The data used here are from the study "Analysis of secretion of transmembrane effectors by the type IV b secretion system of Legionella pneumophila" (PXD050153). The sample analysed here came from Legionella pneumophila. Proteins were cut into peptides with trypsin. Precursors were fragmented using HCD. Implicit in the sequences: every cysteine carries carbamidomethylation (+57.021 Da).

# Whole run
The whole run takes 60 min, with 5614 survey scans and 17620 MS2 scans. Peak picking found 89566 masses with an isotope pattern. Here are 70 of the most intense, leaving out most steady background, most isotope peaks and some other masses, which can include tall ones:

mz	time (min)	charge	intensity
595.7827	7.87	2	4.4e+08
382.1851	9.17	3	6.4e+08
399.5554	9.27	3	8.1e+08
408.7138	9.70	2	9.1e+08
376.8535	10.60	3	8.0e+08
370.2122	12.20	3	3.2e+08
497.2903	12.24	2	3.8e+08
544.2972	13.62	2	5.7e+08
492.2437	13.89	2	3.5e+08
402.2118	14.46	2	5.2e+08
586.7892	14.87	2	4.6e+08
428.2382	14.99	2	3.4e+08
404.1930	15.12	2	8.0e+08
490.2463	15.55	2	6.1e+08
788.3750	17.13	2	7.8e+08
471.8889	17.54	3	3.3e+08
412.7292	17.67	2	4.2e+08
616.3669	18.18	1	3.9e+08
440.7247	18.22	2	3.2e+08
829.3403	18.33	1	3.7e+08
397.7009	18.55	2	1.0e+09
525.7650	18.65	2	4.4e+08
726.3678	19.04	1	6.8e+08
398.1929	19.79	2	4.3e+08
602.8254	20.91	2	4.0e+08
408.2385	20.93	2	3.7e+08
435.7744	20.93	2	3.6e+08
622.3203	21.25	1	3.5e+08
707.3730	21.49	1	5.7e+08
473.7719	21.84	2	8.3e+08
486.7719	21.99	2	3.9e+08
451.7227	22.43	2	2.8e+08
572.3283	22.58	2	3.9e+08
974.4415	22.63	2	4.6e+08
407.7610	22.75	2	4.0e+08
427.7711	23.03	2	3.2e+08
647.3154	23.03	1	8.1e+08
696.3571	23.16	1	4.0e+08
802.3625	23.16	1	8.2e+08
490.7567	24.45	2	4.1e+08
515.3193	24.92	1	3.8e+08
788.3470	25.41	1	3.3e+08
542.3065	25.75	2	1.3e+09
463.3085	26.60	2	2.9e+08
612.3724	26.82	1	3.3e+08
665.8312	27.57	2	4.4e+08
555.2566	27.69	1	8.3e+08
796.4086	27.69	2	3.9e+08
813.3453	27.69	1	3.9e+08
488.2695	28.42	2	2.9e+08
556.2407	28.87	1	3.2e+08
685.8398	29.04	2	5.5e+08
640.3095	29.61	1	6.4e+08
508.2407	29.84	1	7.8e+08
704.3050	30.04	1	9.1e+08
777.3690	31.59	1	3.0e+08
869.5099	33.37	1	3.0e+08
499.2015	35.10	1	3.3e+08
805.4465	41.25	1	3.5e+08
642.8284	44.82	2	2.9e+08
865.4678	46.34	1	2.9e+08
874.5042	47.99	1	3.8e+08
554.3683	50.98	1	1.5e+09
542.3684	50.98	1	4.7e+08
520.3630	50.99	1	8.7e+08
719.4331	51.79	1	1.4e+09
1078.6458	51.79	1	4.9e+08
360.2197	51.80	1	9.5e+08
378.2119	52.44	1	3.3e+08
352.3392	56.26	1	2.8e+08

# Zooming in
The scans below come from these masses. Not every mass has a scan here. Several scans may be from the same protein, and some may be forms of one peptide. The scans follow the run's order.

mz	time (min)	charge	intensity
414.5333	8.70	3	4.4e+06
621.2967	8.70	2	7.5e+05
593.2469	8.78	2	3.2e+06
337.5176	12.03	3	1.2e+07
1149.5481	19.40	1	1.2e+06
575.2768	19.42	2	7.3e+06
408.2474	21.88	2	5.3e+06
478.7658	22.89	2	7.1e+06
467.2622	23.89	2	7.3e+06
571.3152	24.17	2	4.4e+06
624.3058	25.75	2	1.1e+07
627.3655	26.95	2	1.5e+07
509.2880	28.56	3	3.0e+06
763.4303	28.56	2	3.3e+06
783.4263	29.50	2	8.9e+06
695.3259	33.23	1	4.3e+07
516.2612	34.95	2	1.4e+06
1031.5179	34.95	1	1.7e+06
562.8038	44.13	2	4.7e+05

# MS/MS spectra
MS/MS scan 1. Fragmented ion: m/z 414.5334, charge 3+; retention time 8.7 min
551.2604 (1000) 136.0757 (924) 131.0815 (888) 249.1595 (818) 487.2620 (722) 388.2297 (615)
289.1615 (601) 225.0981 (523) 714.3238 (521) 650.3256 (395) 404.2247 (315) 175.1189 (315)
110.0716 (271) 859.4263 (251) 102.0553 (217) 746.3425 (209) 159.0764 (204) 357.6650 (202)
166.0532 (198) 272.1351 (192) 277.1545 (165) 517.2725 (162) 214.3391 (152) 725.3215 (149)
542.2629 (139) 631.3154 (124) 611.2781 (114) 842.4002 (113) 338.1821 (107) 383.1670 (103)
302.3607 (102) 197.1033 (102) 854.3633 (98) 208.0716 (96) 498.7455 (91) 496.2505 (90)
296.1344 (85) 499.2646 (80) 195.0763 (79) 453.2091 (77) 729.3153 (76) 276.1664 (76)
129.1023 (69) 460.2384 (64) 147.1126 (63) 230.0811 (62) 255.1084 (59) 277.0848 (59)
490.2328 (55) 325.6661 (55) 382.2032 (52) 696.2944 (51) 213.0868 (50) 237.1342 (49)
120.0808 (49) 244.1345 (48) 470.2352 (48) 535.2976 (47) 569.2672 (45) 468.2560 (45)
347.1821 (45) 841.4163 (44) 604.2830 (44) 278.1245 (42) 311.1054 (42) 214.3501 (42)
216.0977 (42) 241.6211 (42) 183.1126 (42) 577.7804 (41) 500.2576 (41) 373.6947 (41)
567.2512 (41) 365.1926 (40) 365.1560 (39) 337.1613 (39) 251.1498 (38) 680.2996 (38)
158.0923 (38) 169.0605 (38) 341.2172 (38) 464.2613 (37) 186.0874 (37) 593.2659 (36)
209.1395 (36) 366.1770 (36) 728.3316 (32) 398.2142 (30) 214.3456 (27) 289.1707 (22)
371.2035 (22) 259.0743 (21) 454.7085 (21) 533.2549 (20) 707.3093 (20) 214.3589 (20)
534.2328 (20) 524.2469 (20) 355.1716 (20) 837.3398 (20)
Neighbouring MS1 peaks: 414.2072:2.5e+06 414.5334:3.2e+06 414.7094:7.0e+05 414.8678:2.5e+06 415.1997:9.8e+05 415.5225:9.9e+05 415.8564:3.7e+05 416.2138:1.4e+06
Interpretation: SASHLDNEVNR (0.99)
Source protein: General secretion pathway protein F (gspF, A0AAN5T9X2)
Fragment assignments: 175.1189 [y_1]; 289.1615 [y_2]; 388.2297 [y_3]; 517.2725 [y_4]; 631.3154 [y_5]; 746.3425 [y_6]; 859.4263 [y_7]; 498.7455 [y_8(2+)]; 542.2629 [y_9(2+)]; 577.7804 [y_10(2+)]; 159.0764 [b_2]; 383.1670 [b_4]; 496.2505 [b_5]; 611.2781 [b_6]; 725.3215 [b_7]; 854.3633 [b_8]; 158.0923 [y_1-17]; 272.1351 [y_2-17]; 371.2035 [y_3-17]; 499.2646 [y_4-18]; 728.3316 [y_6-18]; 729.3153 [y_6-17]; 841.4163 [y_7-18]; 842.4002 [y_7-17]; 490.2328 [y_8-17(2+)]; 533.2549 [y_9-18(2+)]; 569.2672 [y_10-17(2+)]; 365.1560 [b_4-18]; 593.2659 [b_6-18]; 707.3093 [b_7-18]; 837.3398 [b_8-17]; 131.0815 [a_2]; 355.1716 [a_4]; 468.2560 [a_5]; 278.1245 [int. ASH-18]; 296.1344 [int. ASH]; 338.1821 [int. SHL]; 366.1770 [int. HLD]; 453.2091 [int. SHLD]; 102.0553 [Imm-E]; 110.0716 [Imm-H]

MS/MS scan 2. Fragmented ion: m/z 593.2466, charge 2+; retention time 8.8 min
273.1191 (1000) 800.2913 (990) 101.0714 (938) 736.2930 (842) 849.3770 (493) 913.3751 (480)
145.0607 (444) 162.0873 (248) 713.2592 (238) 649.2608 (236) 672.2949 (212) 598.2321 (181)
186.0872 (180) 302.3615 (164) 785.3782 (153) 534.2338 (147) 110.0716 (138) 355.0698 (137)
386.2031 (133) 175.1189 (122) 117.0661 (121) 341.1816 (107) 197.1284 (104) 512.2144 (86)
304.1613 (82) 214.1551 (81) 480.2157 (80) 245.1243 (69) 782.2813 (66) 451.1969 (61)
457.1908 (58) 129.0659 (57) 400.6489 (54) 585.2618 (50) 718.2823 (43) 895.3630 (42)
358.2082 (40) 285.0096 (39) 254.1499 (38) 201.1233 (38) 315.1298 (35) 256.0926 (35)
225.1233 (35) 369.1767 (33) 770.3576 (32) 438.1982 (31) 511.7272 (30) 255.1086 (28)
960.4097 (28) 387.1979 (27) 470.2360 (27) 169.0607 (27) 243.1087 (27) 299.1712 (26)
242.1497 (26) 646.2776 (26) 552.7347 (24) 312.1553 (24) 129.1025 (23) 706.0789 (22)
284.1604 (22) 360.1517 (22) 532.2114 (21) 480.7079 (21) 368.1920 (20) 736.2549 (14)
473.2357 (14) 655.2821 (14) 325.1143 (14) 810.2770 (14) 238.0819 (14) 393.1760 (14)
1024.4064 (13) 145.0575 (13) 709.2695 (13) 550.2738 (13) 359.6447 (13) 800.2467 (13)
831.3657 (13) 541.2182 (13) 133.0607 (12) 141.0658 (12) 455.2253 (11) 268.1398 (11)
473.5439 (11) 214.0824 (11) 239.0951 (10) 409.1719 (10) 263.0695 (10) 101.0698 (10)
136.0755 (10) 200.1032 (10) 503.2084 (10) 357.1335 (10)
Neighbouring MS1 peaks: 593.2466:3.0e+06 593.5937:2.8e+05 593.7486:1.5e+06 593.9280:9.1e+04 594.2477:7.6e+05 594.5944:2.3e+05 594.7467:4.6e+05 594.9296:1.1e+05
Interpretation: SGQLSDM(ox)M(ox)ER (0.99)
Source protein: General secretion pathway protein F (gspF, A0AAN5T9X2)
Fragment assignments: 175.1189 [y_1]; 304.1613 [y_2]; 451.1969 [y_3]; 598.2321 [y_4]; 713.2592 [y_5]; 357.1335 [y_5(2+)]; 800.2913 [y_6]; 400.6489 [y_6(2+)]; 913.3751 [y_7]; 457.1908 [y_7(2+)]; 145.0607 [b_2]; 273.1191 [b_3]; 386.2031 [b_4]; 473.2357 [b_5]; 387.1979 [y_3-64]; 534.2338 [y_4-64]; 649.2608 [y_5-64]; 736.2930 [y_6-64]; 782.2813 [y_6-18]; 849.3770 [y_7-64]; 895.3630 [y_7-18]; 1024.4064 [y_8-17]; 512.2144 [y_8-18(2+)]; 541.2182 [y_9-17(2+)]; 255.1086 [b_3-18]; 256.0926 [b_3-17]; 368.1920 [b_4-18]; 369.1767 [b_4-17]; 455.2253 [b_5-18]; 117.0661 [a_2]; 245.1243 [a_3]; 358.2082 [a_4]; 186.0872 [int. GQ]; 201.1233 [int. LS]; 214.1551 [int. QL-28]; 242.1497 [int. QL]; 263.0695 [int. DM(ox)]; 299.1712 [int. GQL]; 101.0714 [Imm-Q]

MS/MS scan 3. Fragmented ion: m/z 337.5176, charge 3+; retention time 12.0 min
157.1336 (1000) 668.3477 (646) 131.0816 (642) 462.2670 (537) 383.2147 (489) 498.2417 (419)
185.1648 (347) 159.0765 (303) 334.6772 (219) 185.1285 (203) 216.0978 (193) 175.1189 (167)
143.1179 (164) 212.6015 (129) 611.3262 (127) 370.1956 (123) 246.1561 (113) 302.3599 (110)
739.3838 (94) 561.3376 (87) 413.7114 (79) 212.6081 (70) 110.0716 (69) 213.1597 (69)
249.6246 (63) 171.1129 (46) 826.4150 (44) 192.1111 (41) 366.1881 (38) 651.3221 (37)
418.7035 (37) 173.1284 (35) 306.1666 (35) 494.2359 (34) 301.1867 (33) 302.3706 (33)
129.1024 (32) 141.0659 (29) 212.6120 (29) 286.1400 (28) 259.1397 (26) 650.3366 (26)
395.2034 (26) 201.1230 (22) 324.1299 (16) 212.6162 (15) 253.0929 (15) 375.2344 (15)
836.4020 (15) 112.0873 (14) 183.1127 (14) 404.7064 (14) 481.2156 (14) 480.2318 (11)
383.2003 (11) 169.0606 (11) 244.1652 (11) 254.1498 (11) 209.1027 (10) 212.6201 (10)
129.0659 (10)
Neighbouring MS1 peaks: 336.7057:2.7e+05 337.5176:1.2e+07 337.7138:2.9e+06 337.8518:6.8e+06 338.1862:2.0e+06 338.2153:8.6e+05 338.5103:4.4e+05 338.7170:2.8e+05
Interpretation: ALSAGLDHAR (0.50); or AISAGLDHAR (0.50)
Source protein: Glycosyltransferase (JBJ86_06435, A0AAN5PHC5)
Fragment assignments for the first candidate: 175.1189 [y_1]; 246.1561 [y_2]; 383.2147 [y_3]; 192.1111 [y_3(2+)]; 498.2417 [y_4]; 249.6246 [y_4(2+)]; 611.3262 [y_5]; 306.1666 [y_5(2+)]; 668.3477 [y_6]; 334.6772 [y_6(2+)]; 739.3838 [y_7]; 370.1956 [y_7(2+)]; 826.4150 [y_8]; 413.7114 [y_8(2+)]; 185.1285 [b_2]; 383.2003 [b_8(2+)]; 366.1881 [y_3-17]; 480.2318 [y_4-18]; 481.2156 [y_4-17]; 650.3366 [y_6-18]; 651.3221 [y_6-17]; 404.7064 [y_8-18(2+)]; 254.1498 [b_3-18]; 157.1336 [a_2]; 244.1652 [a_3]; 129.0659 [int. AG]; 131.0816 [int. SA-28]; 141.0659 [int. SA-18]; 143.1179 [int. GL-28]; 159.0765 [int. SA]; 171.1129 [int. GL]; 173.1284 [int. LS-28]; 183.1127 [int. LS-18]; 201.1230 [int. LS]; 209.1027 [int. HA]; 216.0978 [int. SAG]; 253.0929 [int. DH]; 286.1400 [int. GLD]; 324.1299 [int. DHA]; 110.0716 [Imm-H]; 112.0873 [Imm-R-17]

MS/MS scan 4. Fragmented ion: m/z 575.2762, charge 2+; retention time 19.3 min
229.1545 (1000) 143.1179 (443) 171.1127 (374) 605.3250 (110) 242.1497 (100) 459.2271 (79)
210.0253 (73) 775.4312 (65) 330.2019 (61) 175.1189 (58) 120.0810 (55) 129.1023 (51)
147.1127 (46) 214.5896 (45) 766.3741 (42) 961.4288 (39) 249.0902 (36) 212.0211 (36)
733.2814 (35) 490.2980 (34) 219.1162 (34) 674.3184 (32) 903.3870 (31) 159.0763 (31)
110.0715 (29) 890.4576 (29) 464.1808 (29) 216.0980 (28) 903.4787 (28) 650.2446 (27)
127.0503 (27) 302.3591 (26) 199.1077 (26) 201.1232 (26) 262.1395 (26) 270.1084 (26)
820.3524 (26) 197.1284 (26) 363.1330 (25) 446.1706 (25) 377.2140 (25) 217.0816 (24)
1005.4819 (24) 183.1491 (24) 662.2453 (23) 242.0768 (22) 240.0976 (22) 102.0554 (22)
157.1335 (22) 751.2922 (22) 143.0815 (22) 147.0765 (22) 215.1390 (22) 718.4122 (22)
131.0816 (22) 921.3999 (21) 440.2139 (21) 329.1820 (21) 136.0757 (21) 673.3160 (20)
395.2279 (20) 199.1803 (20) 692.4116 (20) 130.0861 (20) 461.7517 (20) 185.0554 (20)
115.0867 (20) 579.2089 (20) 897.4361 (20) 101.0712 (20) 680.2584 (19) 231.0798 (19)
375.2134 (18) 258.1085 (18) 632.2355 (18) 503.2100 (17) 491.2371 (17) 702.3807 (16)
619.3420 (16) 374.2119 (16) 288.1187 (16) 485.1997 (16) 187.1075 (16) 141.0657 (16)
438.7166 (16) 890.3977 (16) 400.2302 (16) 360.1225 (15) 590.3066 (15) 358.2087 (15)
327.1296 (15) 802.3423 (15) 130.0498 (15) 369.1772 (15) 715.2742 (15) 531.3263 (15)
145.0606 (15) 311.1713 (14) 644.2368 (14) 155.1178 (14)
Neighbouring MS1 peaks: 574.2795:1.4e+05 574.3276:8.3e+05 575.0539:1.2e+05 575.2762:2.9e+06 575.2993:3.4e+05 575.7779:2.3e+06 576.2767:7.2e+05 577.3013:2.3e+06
Interpretation: GSDDGIDLTTR (0.90)
Source protein: Histidinol-phosphate aminotransferase 1 (hisC1, Q5ZW88)
Fragment assignments: 175.1189 [y_1]; 377.2140 [y_3]; 490.2980 [y_4]; 605.3250 [y_5]; 718.4122 [y_6]; 775.4312 [y_7]; 890.4576 [y_8]; 1005.4819 [y_9]; 145.0606 [b_2]; 127.0503 [b_2-18]; 242.0768 [b_3-18]

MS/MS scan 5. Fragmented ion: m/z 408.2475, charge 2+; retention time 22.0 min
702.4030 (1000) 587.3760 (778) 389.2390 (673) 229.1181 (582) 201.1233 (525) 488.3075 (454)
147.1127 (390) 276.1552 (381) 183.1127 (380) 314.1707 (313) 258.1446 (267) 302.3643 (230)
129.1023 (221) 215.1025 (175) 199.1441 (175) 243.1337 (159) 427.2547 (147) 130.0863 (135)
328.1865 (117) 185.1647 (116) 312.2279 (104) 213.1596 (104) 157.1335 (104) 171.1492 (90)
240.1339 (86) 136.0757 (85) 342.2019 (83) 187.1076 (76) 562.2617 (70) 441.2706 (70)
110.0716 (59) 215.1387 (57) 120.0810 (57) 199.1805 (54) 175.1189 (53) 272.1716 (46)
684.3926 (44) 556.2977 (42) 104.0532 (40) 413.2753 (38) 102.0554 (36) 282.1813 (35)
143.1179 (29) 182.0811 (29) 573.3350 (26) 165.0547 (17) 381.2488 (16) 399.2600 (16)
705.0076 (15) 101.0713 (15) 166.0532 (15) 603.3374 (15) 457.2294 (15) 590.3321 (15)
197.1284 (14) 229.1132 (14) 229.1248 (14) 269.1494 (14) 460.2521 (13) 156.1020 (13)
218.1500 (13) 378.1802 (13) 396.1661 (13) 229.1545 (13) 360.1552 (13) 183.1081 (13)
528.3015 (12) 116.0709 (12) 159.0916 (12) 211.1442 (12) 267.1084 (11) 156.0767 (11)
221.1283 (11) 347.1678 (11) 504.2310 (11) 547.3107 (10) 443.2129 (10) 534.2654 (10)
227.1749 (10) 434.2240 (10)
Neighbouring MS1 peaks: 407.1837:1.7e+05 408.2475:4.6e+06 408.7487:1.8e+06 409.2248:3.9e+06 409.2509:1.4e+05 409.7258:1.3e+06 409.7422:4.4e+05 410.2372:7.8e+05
Interpretation: LDVVLEK (0.99)
Source protein: General secretion pathway protein F (gspF, A0AAN5T9X2)
Fragment assignments: 147.1127 [y_1]; 276.1552 [y_2]; 389.2390 [y_3]; 488.3075 [y_4]; 587.3760 [y_5]; 702.4030 [y_6]; 229.1181 [b_2]; 328.1865 [b_3]; 427.2547 [b_4]; 129.1023 [y_1-18]; 130.0863 [y_1-17]; 258.1446 [y_2-18]; 684.3926 [y_6-18]; 201.1233 [a_2]; 399.2600 [a_4]; 171.1492 [int. VV-28]; 185.1647 [int. VL-28]; 187.1076 [int. DV-28]; 199.1441 [int. VV]; 213.1596 [int. VL]; 215.1025 [int. DV]; 215.1387 [int. LE-28]; 243.1337 [int. LE]; 312.2279 [int. VVL]; 314.1707 [int. DVV]; 342.2019 [int. VLE]; 441.2706 [int. VVLE]; 102.0554 [Imm-E]

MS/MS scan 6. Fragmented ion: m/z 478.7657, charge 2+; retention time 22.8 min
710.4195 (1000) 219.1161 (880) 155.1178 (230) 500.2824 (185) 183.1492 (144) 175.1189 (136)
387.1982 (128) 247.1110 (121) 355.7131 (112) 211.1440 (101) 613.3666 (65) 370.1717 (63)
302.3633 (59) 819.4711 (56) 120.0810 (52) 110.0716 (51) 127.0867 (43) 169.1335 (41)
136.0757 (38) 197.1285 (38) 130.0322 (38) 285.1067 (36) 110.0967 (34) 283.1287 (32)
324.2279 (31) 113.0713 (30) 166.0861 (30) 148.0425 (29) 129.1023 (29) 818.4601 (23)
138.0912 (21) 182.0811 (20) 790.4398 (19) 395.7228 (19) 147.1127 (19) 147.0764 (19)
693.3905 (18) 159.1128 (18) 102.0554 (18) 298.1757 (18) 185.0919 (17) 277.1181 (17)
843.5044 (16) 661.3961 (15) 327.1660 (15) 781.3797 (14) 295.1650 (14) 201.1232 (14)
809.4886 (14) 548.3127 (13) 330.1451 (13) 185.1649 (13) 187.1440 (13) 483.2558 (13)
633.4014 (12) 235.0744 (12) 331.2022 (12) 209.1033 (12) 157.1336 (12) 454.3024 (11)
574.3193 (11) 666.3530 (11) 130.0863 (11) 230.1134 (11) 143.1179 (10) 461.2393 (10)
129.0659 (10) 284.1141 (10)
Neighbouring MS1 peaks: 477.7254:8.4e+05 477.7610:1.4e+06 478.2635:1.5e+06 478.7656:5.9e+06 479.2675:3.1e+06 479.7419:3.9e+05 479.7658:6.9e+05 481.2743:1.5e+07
Interpretation: M(ox)VPILPDR (0.99)
Source protein: 2Fe-2S iron-sulfur cluster binding domain-containing protein (JBK99_16090, A0AAN5Q3G8)
Fragment assignments: 175.1189 [y_1]; 387.1982 [y_3]; 500.2824 [y_4]; 613.3666 [y_5]; 710.4195 [y_6]; 355.7131 [y_6(2+)]; 809.4886 [y_7]; 247.1110 [b_2]; 370.1717 [y_3-17]; 483.2558 [y_4-17]; 693.3905 [y_6-17]; 219.1161 [a_2]; 169.1335 [int. VP-28]; 183.1492 [int. PI-28]; 197.1285 [int. VP]; 211.1440 [int. PI]; 324.2279 [int. PIL]

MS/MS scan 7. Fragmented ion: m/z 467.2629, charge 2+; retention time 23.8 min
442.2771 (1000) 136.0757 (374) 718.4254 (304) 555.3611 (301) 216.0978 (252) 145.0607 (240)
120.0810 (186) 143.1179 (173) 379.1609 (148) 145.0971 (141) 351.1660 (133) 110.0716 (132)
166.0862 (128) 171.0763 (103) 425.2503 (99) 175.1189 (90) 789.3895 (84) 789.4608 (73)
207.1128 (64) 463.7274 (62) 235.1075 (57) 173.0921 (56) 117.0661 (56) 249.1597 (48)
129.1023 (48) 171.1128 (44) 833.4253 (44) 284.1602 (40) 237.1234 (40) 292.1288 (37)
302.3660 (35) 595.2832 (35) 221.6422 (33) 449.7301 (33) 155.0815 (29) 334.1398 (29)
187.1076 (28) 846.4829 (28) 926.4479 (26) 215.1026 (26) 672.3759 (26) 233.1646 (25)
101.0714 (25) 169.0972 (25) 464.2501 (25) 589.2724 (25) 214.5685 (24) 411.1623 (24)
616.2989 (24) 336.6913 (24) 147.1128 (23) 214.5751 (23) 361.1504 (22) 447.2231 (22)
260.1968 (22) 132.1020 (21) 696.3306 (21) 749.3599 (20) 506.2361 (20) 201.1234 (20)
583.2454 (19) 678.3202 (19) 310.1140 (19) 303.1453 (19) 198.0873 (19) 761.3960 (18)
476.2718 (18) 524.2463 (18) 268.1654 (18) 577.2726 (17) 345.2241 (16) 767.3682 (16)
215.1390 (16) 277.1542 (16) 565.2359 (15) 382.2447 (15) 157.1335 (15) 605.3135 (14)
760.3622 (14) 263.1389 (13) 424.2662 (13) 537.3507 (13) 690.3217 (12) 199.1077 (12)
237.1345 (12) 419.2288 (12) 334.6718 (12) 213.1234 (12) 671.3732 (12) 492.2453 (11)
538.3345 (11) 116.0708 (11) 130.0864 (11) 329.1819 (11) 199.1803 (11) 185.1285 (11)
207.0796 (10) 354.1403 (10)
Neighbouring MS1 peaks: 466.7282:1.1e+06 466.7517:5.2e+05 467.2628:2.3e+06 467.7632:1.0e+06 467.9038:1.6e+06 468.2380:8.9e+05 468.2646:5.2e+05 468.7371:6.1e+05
Interpretation: no reliable match

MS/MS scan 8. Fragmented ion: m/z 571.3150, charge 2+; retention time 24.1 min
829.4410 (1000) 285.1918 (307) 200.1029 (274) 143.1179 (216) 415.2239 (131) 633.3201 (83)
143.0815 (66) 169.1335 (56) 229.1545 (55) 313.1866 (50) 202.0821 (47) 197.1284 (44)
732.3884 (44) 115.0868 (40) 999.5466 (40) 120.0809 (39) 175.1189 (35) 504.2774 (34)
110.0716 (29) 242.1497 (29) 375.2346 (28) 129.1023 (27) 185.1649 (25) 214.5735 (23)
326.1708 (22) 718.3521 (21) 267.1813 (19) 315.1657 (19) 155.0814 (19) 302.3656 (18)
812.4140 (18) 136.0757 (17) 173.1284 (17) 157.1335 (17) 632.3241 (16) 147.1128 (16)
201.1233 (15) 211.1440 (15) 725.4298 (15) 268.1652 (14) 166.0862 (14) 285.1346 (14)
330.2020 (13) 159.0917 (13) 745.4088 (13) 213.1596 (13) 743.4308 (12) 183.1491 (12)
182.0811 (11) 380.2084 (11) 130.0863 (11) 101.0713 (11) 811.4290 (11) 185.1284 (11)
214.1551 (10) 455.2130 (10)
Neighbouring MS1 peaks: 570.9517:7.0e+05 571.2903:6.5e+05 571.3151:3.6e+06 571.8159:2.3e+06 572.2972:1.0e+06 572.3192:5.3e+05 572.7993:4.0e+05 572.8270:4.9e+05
Interpretation: AAGIPVEESLR (0.99)
Source protein: General secretion pathway protein F (gspF, A0AAN5T9X2)
Fragment assignments: 175.1189 [y_1]; 375.2346 [y_3]; 504.2774 [y_4]; 633.3201 [y_5]; 732.3884 [y_6]; 829.4410 [y_7]; 415.2239 [y_7(2+)]; 999.5466 [y_9]; 143.0815 [b_2]; 200.1029 [b_3]; 313.1866 [b_4]; 811.4290 [y_7-18]; 812.4140 [y_7-17]; 115.0868 [a_2]; 285.1918 [a_4]; 169.1335 [int. PV-28]; 173.1284 [int. SL-28]; 183.1491 [int. IP-28]; 197.1284 [int. PV]; 201.1233 [int. SL]; 211.1440 [int. IP]; 242.1497 [int. AGI]; 268.1652 [int. GIP]; 326.1708 [int. PVE]; 455.2130 [int. PVEE]

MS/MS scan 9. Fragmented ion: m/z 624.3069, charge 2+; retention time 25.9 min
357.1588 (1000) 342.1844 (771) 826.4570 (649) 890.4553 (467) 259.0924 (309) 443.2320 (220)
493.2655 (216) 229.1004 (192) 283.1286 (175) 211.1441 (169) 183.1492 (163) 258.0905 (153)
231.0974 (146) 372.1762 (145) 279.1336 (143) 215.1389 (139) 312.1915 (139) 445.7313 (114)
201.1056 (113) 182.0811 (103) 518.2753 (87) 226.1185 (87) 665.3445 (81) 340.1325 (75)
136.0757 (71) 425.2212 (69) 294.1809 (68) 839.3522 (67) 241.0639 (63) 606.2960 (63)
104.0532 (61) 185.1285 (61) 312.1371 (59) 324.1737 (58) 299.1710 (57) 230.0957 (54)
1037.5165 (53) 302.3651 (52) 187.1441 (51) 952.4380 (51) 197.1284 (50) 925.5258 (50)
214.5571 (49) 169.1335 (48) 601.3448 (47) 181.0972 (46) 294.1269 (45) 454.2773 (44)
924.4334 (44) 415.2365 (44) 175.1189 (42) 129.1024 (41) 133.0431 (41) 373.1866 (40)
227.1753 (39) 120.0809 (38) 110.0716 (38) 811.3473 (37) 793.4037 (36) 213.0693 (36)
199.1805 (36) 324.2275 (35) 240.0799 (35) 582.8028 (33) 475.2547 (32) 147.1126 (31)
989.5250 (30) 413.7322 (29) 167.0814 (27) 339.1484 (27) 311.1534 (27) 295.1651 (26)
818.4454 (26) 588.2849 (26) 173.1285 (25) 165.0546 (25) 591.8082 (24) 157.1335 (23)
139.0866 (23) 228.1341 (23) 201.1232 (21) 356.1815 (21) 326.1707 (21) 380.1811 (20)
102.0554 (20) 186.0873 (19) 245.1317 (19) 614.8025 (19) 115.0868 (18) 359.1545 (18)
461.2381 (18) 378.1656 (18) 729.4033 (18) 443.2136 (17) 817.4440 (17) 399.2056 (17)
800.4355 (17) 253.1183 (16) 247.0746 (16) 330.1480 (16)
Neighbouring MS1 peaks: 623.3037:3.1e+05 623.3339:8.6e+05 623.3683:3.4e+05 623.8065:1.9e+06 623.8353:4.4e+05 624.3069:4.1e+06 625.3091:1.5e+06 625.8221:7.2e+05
Interpretation: CPVPQFPVM(ox)R as its M+1 isotope (0.99)
Source protein: 2Fe-2S iron-sulfur cluster binding domain-containing protein (JBK99_16090, A0AAN5Q3G8)
Fragment assignments: 175.1189 [y_1]; 518.2753 [y_4]; 665.3445 [y_5]; 793.4037 [y_6]; 890.4553 [y_7]; 445.7313 [y_7(2+)]; 989.5250 [y_8]; 258.0905 [b_2]; 357.1588 [b_3]; 454.2773 [y_4-64]; 601.3448 [y_5-64]; 729.4033 [y_6-64]; 826.4570 [y_7-64]; 413.7322 [y_7-64(2+)]; 925.5258 [y_8-64]; 240.0799 [b_2-18]; 339.1484 [b_3-18]; 133.0431 [a_1]; 230.0957 [a_2]; 591.8082 [precursor-64(2+)]; 614.8025 [precursor-18(2+)]; 294.1809 [int. PVP]; 373.1866 [int. PQF]; 104.0532 [Imm-M]; 120.0809 [Imm-F]

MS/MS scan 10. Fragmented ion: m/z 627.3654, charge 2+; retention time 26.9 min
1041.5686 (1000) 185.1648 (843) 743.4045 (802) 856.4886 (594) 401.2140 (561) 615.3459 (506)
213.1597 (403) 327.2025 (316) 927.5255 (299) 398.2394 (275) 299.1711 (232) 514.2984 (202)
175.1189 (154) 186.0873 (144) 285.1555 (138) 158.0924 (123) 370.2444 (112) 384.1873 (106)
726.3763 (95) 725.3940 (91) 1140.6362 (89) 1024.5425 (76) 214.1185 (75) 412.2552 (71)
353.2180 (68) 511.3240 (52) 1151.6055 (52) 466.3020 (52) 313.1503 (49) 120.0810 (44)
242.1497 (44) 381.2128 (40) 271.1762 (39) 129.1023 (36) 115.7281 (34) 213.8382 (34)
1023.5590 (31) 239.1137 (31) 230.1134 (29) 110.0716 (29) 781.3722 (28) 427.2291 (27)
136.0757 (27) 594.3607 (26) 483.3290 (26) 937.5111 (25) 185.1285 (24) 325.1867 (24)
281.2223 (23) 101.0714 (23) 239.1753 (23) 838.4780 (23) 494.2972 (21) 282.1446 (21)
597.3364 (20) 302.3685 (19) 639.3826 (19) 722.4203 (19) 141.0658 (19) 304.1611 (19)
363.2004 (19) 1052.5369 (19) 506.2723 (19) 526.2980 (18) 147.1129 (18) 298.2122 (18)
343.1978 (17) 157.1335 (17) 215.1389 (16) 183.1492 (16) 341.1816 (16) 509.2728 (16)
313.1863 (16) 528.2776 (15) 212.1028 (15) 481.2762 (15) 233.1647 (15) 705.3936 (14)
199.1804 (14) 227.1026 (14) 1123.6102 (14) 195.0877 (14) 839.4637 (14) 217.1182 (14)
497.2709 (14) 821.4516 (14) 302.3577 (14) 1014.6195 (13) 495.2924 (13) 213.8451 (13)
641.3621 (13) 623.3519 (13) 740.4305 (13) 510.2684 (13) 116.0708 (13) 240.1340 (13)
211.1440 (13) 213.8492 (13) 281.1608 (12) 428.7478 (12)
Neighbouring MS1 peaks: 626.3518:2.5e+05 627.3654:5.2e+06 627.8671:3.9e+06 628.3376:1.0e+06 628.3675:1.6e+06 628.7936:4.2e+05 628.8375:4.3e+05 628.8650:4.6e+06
Interpretation: IVNALQTLPER (0.99)
Source protein: Glycosyltransferase (JBJ86_06435, A0AAN5PHC5)
Fragment assignments: 175.1189 [y_1]; 304.1611 [y_2]; 401.2140 [y_3]; 514.2984 [y_4]; 615.3459 [y_5]; 743.4045 [y_6]; 856.4886 [y_7]; 428.7478 [y_7(2+)]; 927.5255 [y_8]; 1041.5686 [y_9]; 1140.6362 [y_10]; 213.1597 [b_2]; 327.2025 [b_3]; 398.2394 [b_4]; 511.3240 [b_5]; 639.3826 [b_6]; 740.4305 [b_7]; 158.0924 [y_1-17]; 384.1873 [y_3-17]; 497.2709 [y_4-17]; 597.3364 [y_5-18]; 299.1711 [y_5-18(2+)]; 725.3940 [y_6-18]; 726.3763 [y_6-17]; 363.2004 [y_6-18(2+)]; 838.4780 [y_7-18]; 839.4637 [y_7-17]; 1023.5590 [y_9-18]; 1024.5425 [y_9-17]; 1123.6102 [y_10-17]; 381.2128 [b_4-17]; 494.2972 [b_5-17]; 722.4203 [b_7-18]; 185.1648 [a_2]; 370.2444 [a_4]; 483.3290 [a_5]; 157.1335 [int. AL-28]; 183.1492 [int. LP-28]; 185.1285 [int. AL]; 186.0873 [int. NA]; 211.1440 [int. LP]; 212.1028 [int. QT-18]; 214.1185 [int. VN]; 215.1389 [int. TL]; 227.1026 [int. PE]; 230.1134 [int. QT]; 242.1497 [int. LQ]; 285.1555 [int. VNA]; 313.1863 [int. ALQ]; 325.1867 [int. LQT-18]; 343.1978 [int. LQT]; 427.2291 [int. NALQ]; 101.0714 [Imm-Q]

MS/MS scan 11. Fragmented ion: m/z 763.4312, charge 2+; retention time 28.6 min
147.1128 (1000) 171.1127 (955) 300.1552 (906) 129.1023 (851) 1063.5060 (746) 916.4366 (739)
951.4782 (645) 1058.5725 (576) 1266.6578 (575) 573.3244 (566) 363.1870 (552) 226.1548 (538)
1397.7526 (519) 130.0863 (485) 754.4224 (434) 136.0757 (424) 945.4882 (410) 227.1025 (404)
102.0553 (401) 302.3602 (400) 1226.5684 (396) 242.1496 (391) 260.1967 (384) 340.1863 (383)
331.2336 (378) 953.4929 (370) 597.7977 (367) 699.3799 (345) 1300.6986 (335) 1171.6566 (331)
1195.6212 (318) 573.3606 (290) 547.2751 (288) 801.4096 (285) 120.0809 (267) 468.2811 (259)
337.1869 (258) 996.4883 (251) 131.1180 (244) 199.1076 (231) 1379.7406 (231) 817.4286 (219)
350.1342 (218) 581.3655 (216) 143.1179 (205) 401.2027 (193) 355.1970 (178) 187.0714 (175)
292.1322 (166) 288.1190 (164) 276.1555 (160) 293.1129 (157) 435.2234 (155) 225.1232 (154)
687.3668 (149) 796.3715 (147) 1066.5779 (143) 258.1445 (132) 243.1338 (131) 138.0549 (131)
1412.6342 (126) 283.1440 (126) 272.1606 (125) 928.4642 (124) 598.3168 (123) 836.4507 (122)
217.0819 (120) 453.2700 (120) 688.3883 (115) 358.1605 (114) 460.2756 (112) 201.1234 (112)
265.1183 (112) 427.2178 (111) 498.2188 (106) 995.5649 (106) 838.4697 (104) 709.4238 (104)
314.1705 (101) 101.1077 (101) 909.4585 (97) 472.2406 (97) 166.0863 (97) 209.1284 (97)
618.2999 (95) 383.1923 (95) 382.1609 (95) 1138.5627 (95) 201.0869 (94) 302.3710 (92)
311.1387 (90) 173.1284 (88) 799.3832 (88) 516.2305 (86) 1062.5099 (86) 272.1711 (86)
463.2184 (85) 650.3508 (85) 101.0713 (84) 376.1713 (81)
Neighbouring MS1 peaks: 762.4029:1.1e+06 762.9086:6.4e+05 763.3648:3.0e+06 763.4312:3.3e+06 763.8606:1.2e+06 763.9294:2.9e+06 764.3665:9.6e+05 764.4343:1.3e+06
Interpretation: KPEIIQEDLEAIK (0.99)
Source protein: 2Fe-2S iron-sulfur cluster binding domain-containing protein (JBK99_16090, A0AAN5Q3G8)
Fragment assignments: 147.1128 [y_1]; 260.1967 [y_2]; 331.2336 [y_3]; 460.2756 [y_4]; 573.3606 [y_5]; 688.3883 [y_6]; 817.4286 [y_7]; 945.4882 [y_8]; 1058.5725 [y_9]; 1171.6566 [y_10]; 1300.6986 [y_11]; 1397.7526 [y_12]; 699.3799 [y_12(2+)]; 226.1548 [b_2]; 355.1970 [b_3]; 468.2811 [b_4]; 581.3655 [b_5]; 709.4238 [b_6]; 838.4697 [b_7]; 953.4929 [b_8]; 1066.5779 [b_9]; 1195.6212 [b_10]; 598.3168 [b_10(2+)]; 1266.6578 [b_11]; 1379.7406 [b_12]; 129.1023 [y_1-18]; 130.0863 [y_1-17]; 928.4642 [y_8-17]; 209.1284 [b_2-17]; 337.1869 [b_3-18]; 101.1077 [a_1]; 754.4224 [precursor-18(2+)]; 314.1705 [int. LEA]; 340.1863 [int. PEI]; 358.1605 [int. EDL]; 453.2700 [int. PEII]; 101.0713 [Imm-Q]; 102.0553 [Imm-E]

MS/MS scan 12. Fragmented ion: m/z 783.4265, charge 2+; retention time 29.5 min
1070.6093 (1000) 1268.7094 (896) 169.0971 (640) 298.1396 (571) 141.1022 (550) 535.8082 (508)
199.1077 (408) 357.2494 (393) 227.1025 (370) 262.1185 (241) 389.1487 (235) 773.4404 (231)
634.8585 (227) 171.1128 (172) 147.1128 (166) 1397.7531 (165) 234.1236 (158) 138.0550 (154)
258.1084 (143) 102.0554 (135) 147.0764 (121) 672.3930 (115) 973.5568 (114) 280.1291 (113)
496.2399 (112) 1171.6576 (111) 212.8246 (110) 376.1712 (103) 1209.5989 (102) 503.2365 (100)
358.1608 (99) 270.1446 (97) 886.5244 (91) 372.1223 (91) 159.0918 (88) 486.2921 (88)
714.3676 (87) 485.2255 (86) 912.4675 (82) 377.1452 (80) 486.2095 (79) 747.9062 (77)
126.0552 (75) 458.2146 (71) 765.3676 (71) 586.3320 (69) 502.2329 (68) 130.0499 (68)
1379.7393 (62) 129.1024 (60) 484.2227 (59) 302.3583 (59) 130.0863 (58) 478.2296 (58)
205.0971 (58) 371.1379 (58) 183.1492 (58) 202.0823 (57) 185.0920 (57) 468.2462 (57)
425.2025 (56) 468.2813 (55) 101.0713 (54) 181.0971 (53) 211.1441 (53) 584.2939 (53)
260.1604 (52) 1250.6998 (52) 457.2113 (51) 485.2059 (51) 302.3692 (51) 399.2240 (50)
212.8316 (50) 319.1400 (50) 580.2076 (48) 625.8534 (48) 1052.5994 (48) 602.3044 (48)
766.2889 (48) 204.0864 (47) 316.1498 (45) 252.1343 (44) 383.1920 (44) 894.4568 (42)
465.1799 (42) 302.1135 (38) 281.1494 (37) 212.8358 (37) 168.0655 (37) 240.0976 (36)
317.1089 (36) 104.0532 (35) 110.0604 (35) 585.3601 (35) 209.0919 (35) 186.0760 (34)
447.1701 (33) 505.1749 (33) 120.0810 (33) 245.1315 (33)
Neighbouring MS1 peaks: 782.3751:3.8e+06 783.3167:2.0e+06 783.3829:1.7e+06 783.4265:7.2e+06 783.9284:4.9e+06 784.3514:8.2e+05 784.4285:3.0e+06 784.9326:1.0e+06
Interpretation: APEPTPSLTSVEPIK (0.99)
Source protein: 2Fe-2S iron-sulfur cluster binding domain-containing protein (JBK99_16090, A0AAN5Q3G8)
Fragment assignments: 147.1128 [y_1]; 357.2494 [y_3]; 486.2921 [y_4]; 585.3601 [y_5]; 672.3930 [y_6]; 773.4404 [y_7]; 886.5244 [y_8]; 973.5568 [y_9]; 1070.6093 [y_10]; 535.8082 [y_10(2+)]; 1171.6576 [y_11]; 586.3320 [y_11(2+)]; 1268.7094 [y_12]; 634.8585 [y_12(2+)]; 1397.7531 [y_13]; 747.9062 [y_14(2+)]; 169.0971 [b_2]; 298.1396 [b_3]; 496.2399 [b_5]; 894.4568 [b_9]; 1209.5989 [b_12]; 129.1024 [y_1-18]; 130.0863 [y_1-17]; 468.2813 [y_4-18]; 1052.5994 [y_10-18]; 1250.6998 [y_12-18]; 625.8534 [y_12-18(2+)]; 1379.7393 [y_13-18]; 280.1291 [b_3-18]; 478.2296 [b_5-18]; 141.1022 [a_2]; 270.1446 [a_3]; 468.2462 [a_5]; 171.1128 [int. PT-28]; 181.0971 [int. PT-18]; 183.1492 [int. PI-28]; 185.0920 [int. PS]; 199.1077 [int. PT]; 209.0919 [int. PE-18]; 211.1441 [int. PI]; 227.1025 [int. PE]; 316.1498 [int. SVE]; 383.1920 [int. PTPS]; 399.2240 [int. TPSL]; 425.2025 [int. PEPT]; 102.0554 [Imm-E]

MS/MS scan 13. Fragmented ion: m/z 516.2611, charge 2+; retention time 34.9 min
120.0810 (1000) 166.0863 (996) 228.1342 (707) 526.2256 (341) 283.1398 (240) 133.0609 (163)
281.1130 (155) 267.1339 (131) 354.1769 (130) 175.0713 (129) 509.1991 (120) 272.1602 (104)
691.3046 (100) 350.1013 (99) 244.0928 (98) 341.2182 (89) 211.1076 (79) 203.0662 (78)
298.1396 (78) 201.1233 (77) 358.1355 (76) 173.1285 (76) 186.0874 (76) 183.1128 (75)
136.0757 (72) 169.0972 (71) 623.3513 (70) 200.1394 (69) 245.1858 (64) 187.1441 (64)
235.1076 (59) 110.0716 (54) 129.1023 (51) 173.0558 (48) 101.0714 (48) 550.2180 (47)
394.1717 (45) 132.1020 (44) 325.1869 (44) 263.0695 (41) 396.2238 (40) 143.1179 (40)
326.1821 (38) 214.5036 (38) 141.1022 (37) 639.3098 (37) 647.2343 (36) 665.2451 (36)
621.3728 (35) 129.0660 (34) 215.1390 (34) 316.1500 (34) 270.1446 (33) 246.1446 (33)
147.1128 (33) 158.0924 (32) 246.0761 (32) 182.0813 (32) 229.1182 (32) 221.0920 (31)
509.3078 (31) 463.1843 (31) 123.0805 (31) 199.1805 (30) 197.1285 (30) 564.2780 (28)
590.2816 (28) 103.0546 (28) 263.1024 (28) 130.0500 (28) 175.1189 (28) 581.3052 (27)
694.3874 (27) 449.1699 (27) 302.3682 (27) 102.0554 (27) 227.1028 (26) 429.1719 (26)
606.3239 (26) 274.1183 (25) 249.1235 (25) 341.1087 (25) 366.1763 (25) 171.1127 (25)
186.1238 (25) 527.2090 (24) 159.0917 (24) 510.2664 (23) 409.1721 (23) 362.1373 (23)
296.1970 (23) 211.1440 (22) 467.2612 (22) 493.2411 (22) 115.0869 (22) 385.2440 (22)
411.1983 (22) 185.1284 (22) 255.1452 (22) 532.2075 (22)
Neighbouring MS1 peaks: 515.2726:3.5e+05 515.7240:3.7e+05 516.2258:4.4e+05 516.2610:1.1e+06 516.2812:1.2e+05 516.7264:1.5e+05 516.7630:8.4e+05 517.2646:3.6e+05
Interpretation: INIPANAGDF (0.99)
Source protein: Glycosyltransferase (JBJ86_06435, A0AAN5PHC5)
Fragment assignments: 166.0863 [y_1]; 281.1130 [y_2]; 409.1721 [y_4]; 691.3046 [y_7]; 228.1342 [b_2]; 341.2182 [b_3]; 509.3078 [b_5]; 623.3513 [b_6]; 694.3874 [b_7]; 263.1024 [y_2-18]; 211.1076 [b_2-17]; 606.3239 [b_6-17]; 200.1394 [a_2]; 101.0714 [int. AG-28]; 129.0660 [int. AG]; 141.1022 [int. PA-28]; 158.0924 [int. AN-28]; 169.0972 [int. PA]; 173.0558 [int. GD]; 186.0874 [int. AN]; 211.1440 [int. IP]; 244.0928 [int. AGD]; 283.1398 [int. PAN]; 325.1869 [int. NIP]; 354.1769 [int. PANA]; 358.1355 [int. NAGD]; 396.2238 [int. NIPA]; 411.1983 [int. PANAG]; 526.2256 [int. PANAGD]; 120.0810 [Imm-F]

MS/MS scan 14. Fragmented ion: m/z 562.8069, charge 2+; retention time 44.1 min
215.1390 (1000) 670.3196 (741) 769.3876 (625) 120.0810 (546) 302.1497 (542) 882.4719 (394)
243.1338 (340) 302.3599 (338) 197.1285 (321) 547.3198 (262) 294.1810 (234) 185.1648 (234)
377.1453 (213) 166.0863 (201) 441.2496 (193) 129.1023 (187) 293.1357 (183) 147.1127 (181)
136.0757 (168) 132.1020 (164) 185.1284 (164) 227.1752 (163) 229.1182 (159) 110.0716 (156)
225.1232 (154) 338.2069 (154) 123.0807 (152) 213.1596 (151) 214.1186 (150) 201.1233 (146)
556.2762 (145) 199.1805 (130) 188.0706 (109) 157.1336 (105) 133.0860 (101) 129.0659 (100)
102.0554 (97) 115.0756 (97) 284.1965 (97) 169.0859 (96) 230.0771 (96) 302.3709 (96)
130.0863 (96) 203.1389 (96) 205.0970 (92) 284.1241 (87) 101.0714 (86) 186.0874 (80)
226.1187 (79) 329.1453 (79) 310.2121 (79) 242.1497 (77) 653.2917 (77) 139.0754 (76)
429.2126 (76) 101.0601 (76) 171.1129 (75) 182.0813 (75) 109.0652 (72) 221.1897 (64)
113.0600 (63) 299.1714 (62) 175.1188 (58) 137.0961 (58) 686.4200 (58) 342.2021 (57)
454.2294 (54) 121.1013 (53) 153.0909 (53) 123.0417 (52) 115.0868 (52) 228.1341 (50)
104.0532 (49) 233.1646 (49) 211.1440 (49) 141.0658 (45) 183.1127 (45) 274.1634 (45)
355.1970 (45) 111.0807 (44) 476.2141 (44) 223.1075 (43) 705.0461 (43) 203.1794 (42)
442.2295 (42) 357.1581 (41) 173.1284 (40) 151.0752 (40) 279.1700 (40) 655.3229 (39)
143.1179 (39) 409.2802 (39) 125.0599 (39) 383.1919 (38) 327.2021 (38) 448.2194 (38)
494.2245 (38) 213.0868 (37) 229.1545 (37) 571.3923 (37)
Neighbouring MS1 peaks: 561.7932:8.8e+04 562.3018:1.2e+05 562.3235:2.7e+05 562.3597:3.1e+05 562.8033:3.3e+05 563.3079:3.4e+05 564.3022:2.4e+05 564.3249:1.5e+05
Interpretation: ELLVNDFFK (0.90)
Source protein: Dot/Icm T4SS effector Ceg5 (ceg5, A0AAN5T1E9)
Fragment assignments: 147.1127 [y_1]; 294.1810 [y_2]; 441.2496 [y_3]; 556.2762 [y_4]; 670.3196 [y_5]; 769.3876 [y_6]; 882.4719 [y_7]; 243.1338 [b_2]; 129.1023 [y_1-18]; 130.0863 [y_1-17]; 653.2917 [y_5-17]; 225.1232 [b_2-18]; 338.2069 [b_3-18]; 102.0554 [a_1]; 215.1390 [a_2]; 327.2021 [int. LVN]; 329.1453 [int. VND]; 377.1453 [int. NDF]; 442.2295 [int. LVND]; 476.2141 [int. VNDF]; 120.0810 [Imm-F]

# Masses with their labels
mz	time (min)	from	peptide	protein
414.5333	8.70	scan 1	SASHLDNEVNR	gspF
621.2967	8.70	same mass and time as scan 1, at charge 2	SASHLDNEVNR	gspF
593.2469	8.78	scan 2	SGQLSDM(ox)M(ox)ER	gspF
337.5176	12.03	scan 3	ALSAGLDHAR (I or L uncertain)	Glycosyltransferase (A0AAN5PHC5)
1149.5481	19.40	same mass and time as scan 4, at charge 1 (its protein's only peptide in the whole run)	GSDDGIDLTTR	hisC1 (rests on one peptide)
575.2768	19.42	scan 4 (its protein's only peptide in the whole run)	GSDDGIDLTTR	hisC1 (rests on one peptide)
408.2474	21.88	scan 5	LDVVLEK	gspF
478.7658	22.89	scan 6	M(ox)VPILPDR	2Fe-2S iron-sulfur cluster binding domain-containing protein (A0AAN5Q3G8)
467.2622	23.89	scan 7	unknown	-
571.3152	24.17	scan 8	AAGIPVEESLR	gspF
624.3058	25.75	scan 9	CPVPQFPVM(ox)R as its M+1 isotope	2Fe-2S iron-sulfur cluster binding domain-containing protein (A0AAN5Q3G8)
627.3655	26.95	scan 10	IVNALQTLPER	Glycosyltransferase (A0AAN5PHC5)
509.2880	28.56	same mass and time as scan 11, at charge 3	KPEIIQEDLEAIK	2Fe-2S iron-sulfur cluster binding domain-containing protein (A0AAN5Q3G8)
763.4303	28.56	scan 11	KPEIIQEDLEAIK	2Fe-2S iron-sulfur cluster binding domain-containing protein (A0AAN5Q3G8)
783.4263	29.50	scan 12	APEPTPSLTSVEPIK	2Fe-2S iron-sulfur cluster binding domain-containing protein (A0AAN5Q3G8)
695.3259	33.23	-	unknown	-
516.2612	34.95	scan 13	INIPANAGDF	Glycosyltransferase (A0AAN5PHC5)
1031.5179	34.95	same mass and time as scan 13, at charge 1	INIPANAGDF	Glycosyltransferase (A0AAN5PHC5)
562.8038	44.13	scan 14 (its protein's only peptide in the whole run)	ELLVNDFFK	ceg5 (rests on one peptide)

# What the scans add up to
- Scans 1, 2, 5 and 8: 4 peptides of General secretion pathway protein F (gspF, A0AAN5T9X2). These scans cover residues 74-84, 140-146 and 339-359 of its 399 residues.
- Scans 3, 10 and 13: 3 peptides of Glycosyltransferase (JBJ86_06435, A0AAN5PHC5). These scans cover residues 106-115, 178-187 and 194-204 of its 343 residues.
- Scans 6, 9, 11 and 12: 4 peptides of 2Fe-2S iron-sulfur cluster binding domain-containing protein (JBK99_16090, A0AAN5Q3G8). These scans cover residues 259-273, 297-306, 556-568 and 583-590 of its 657 residues.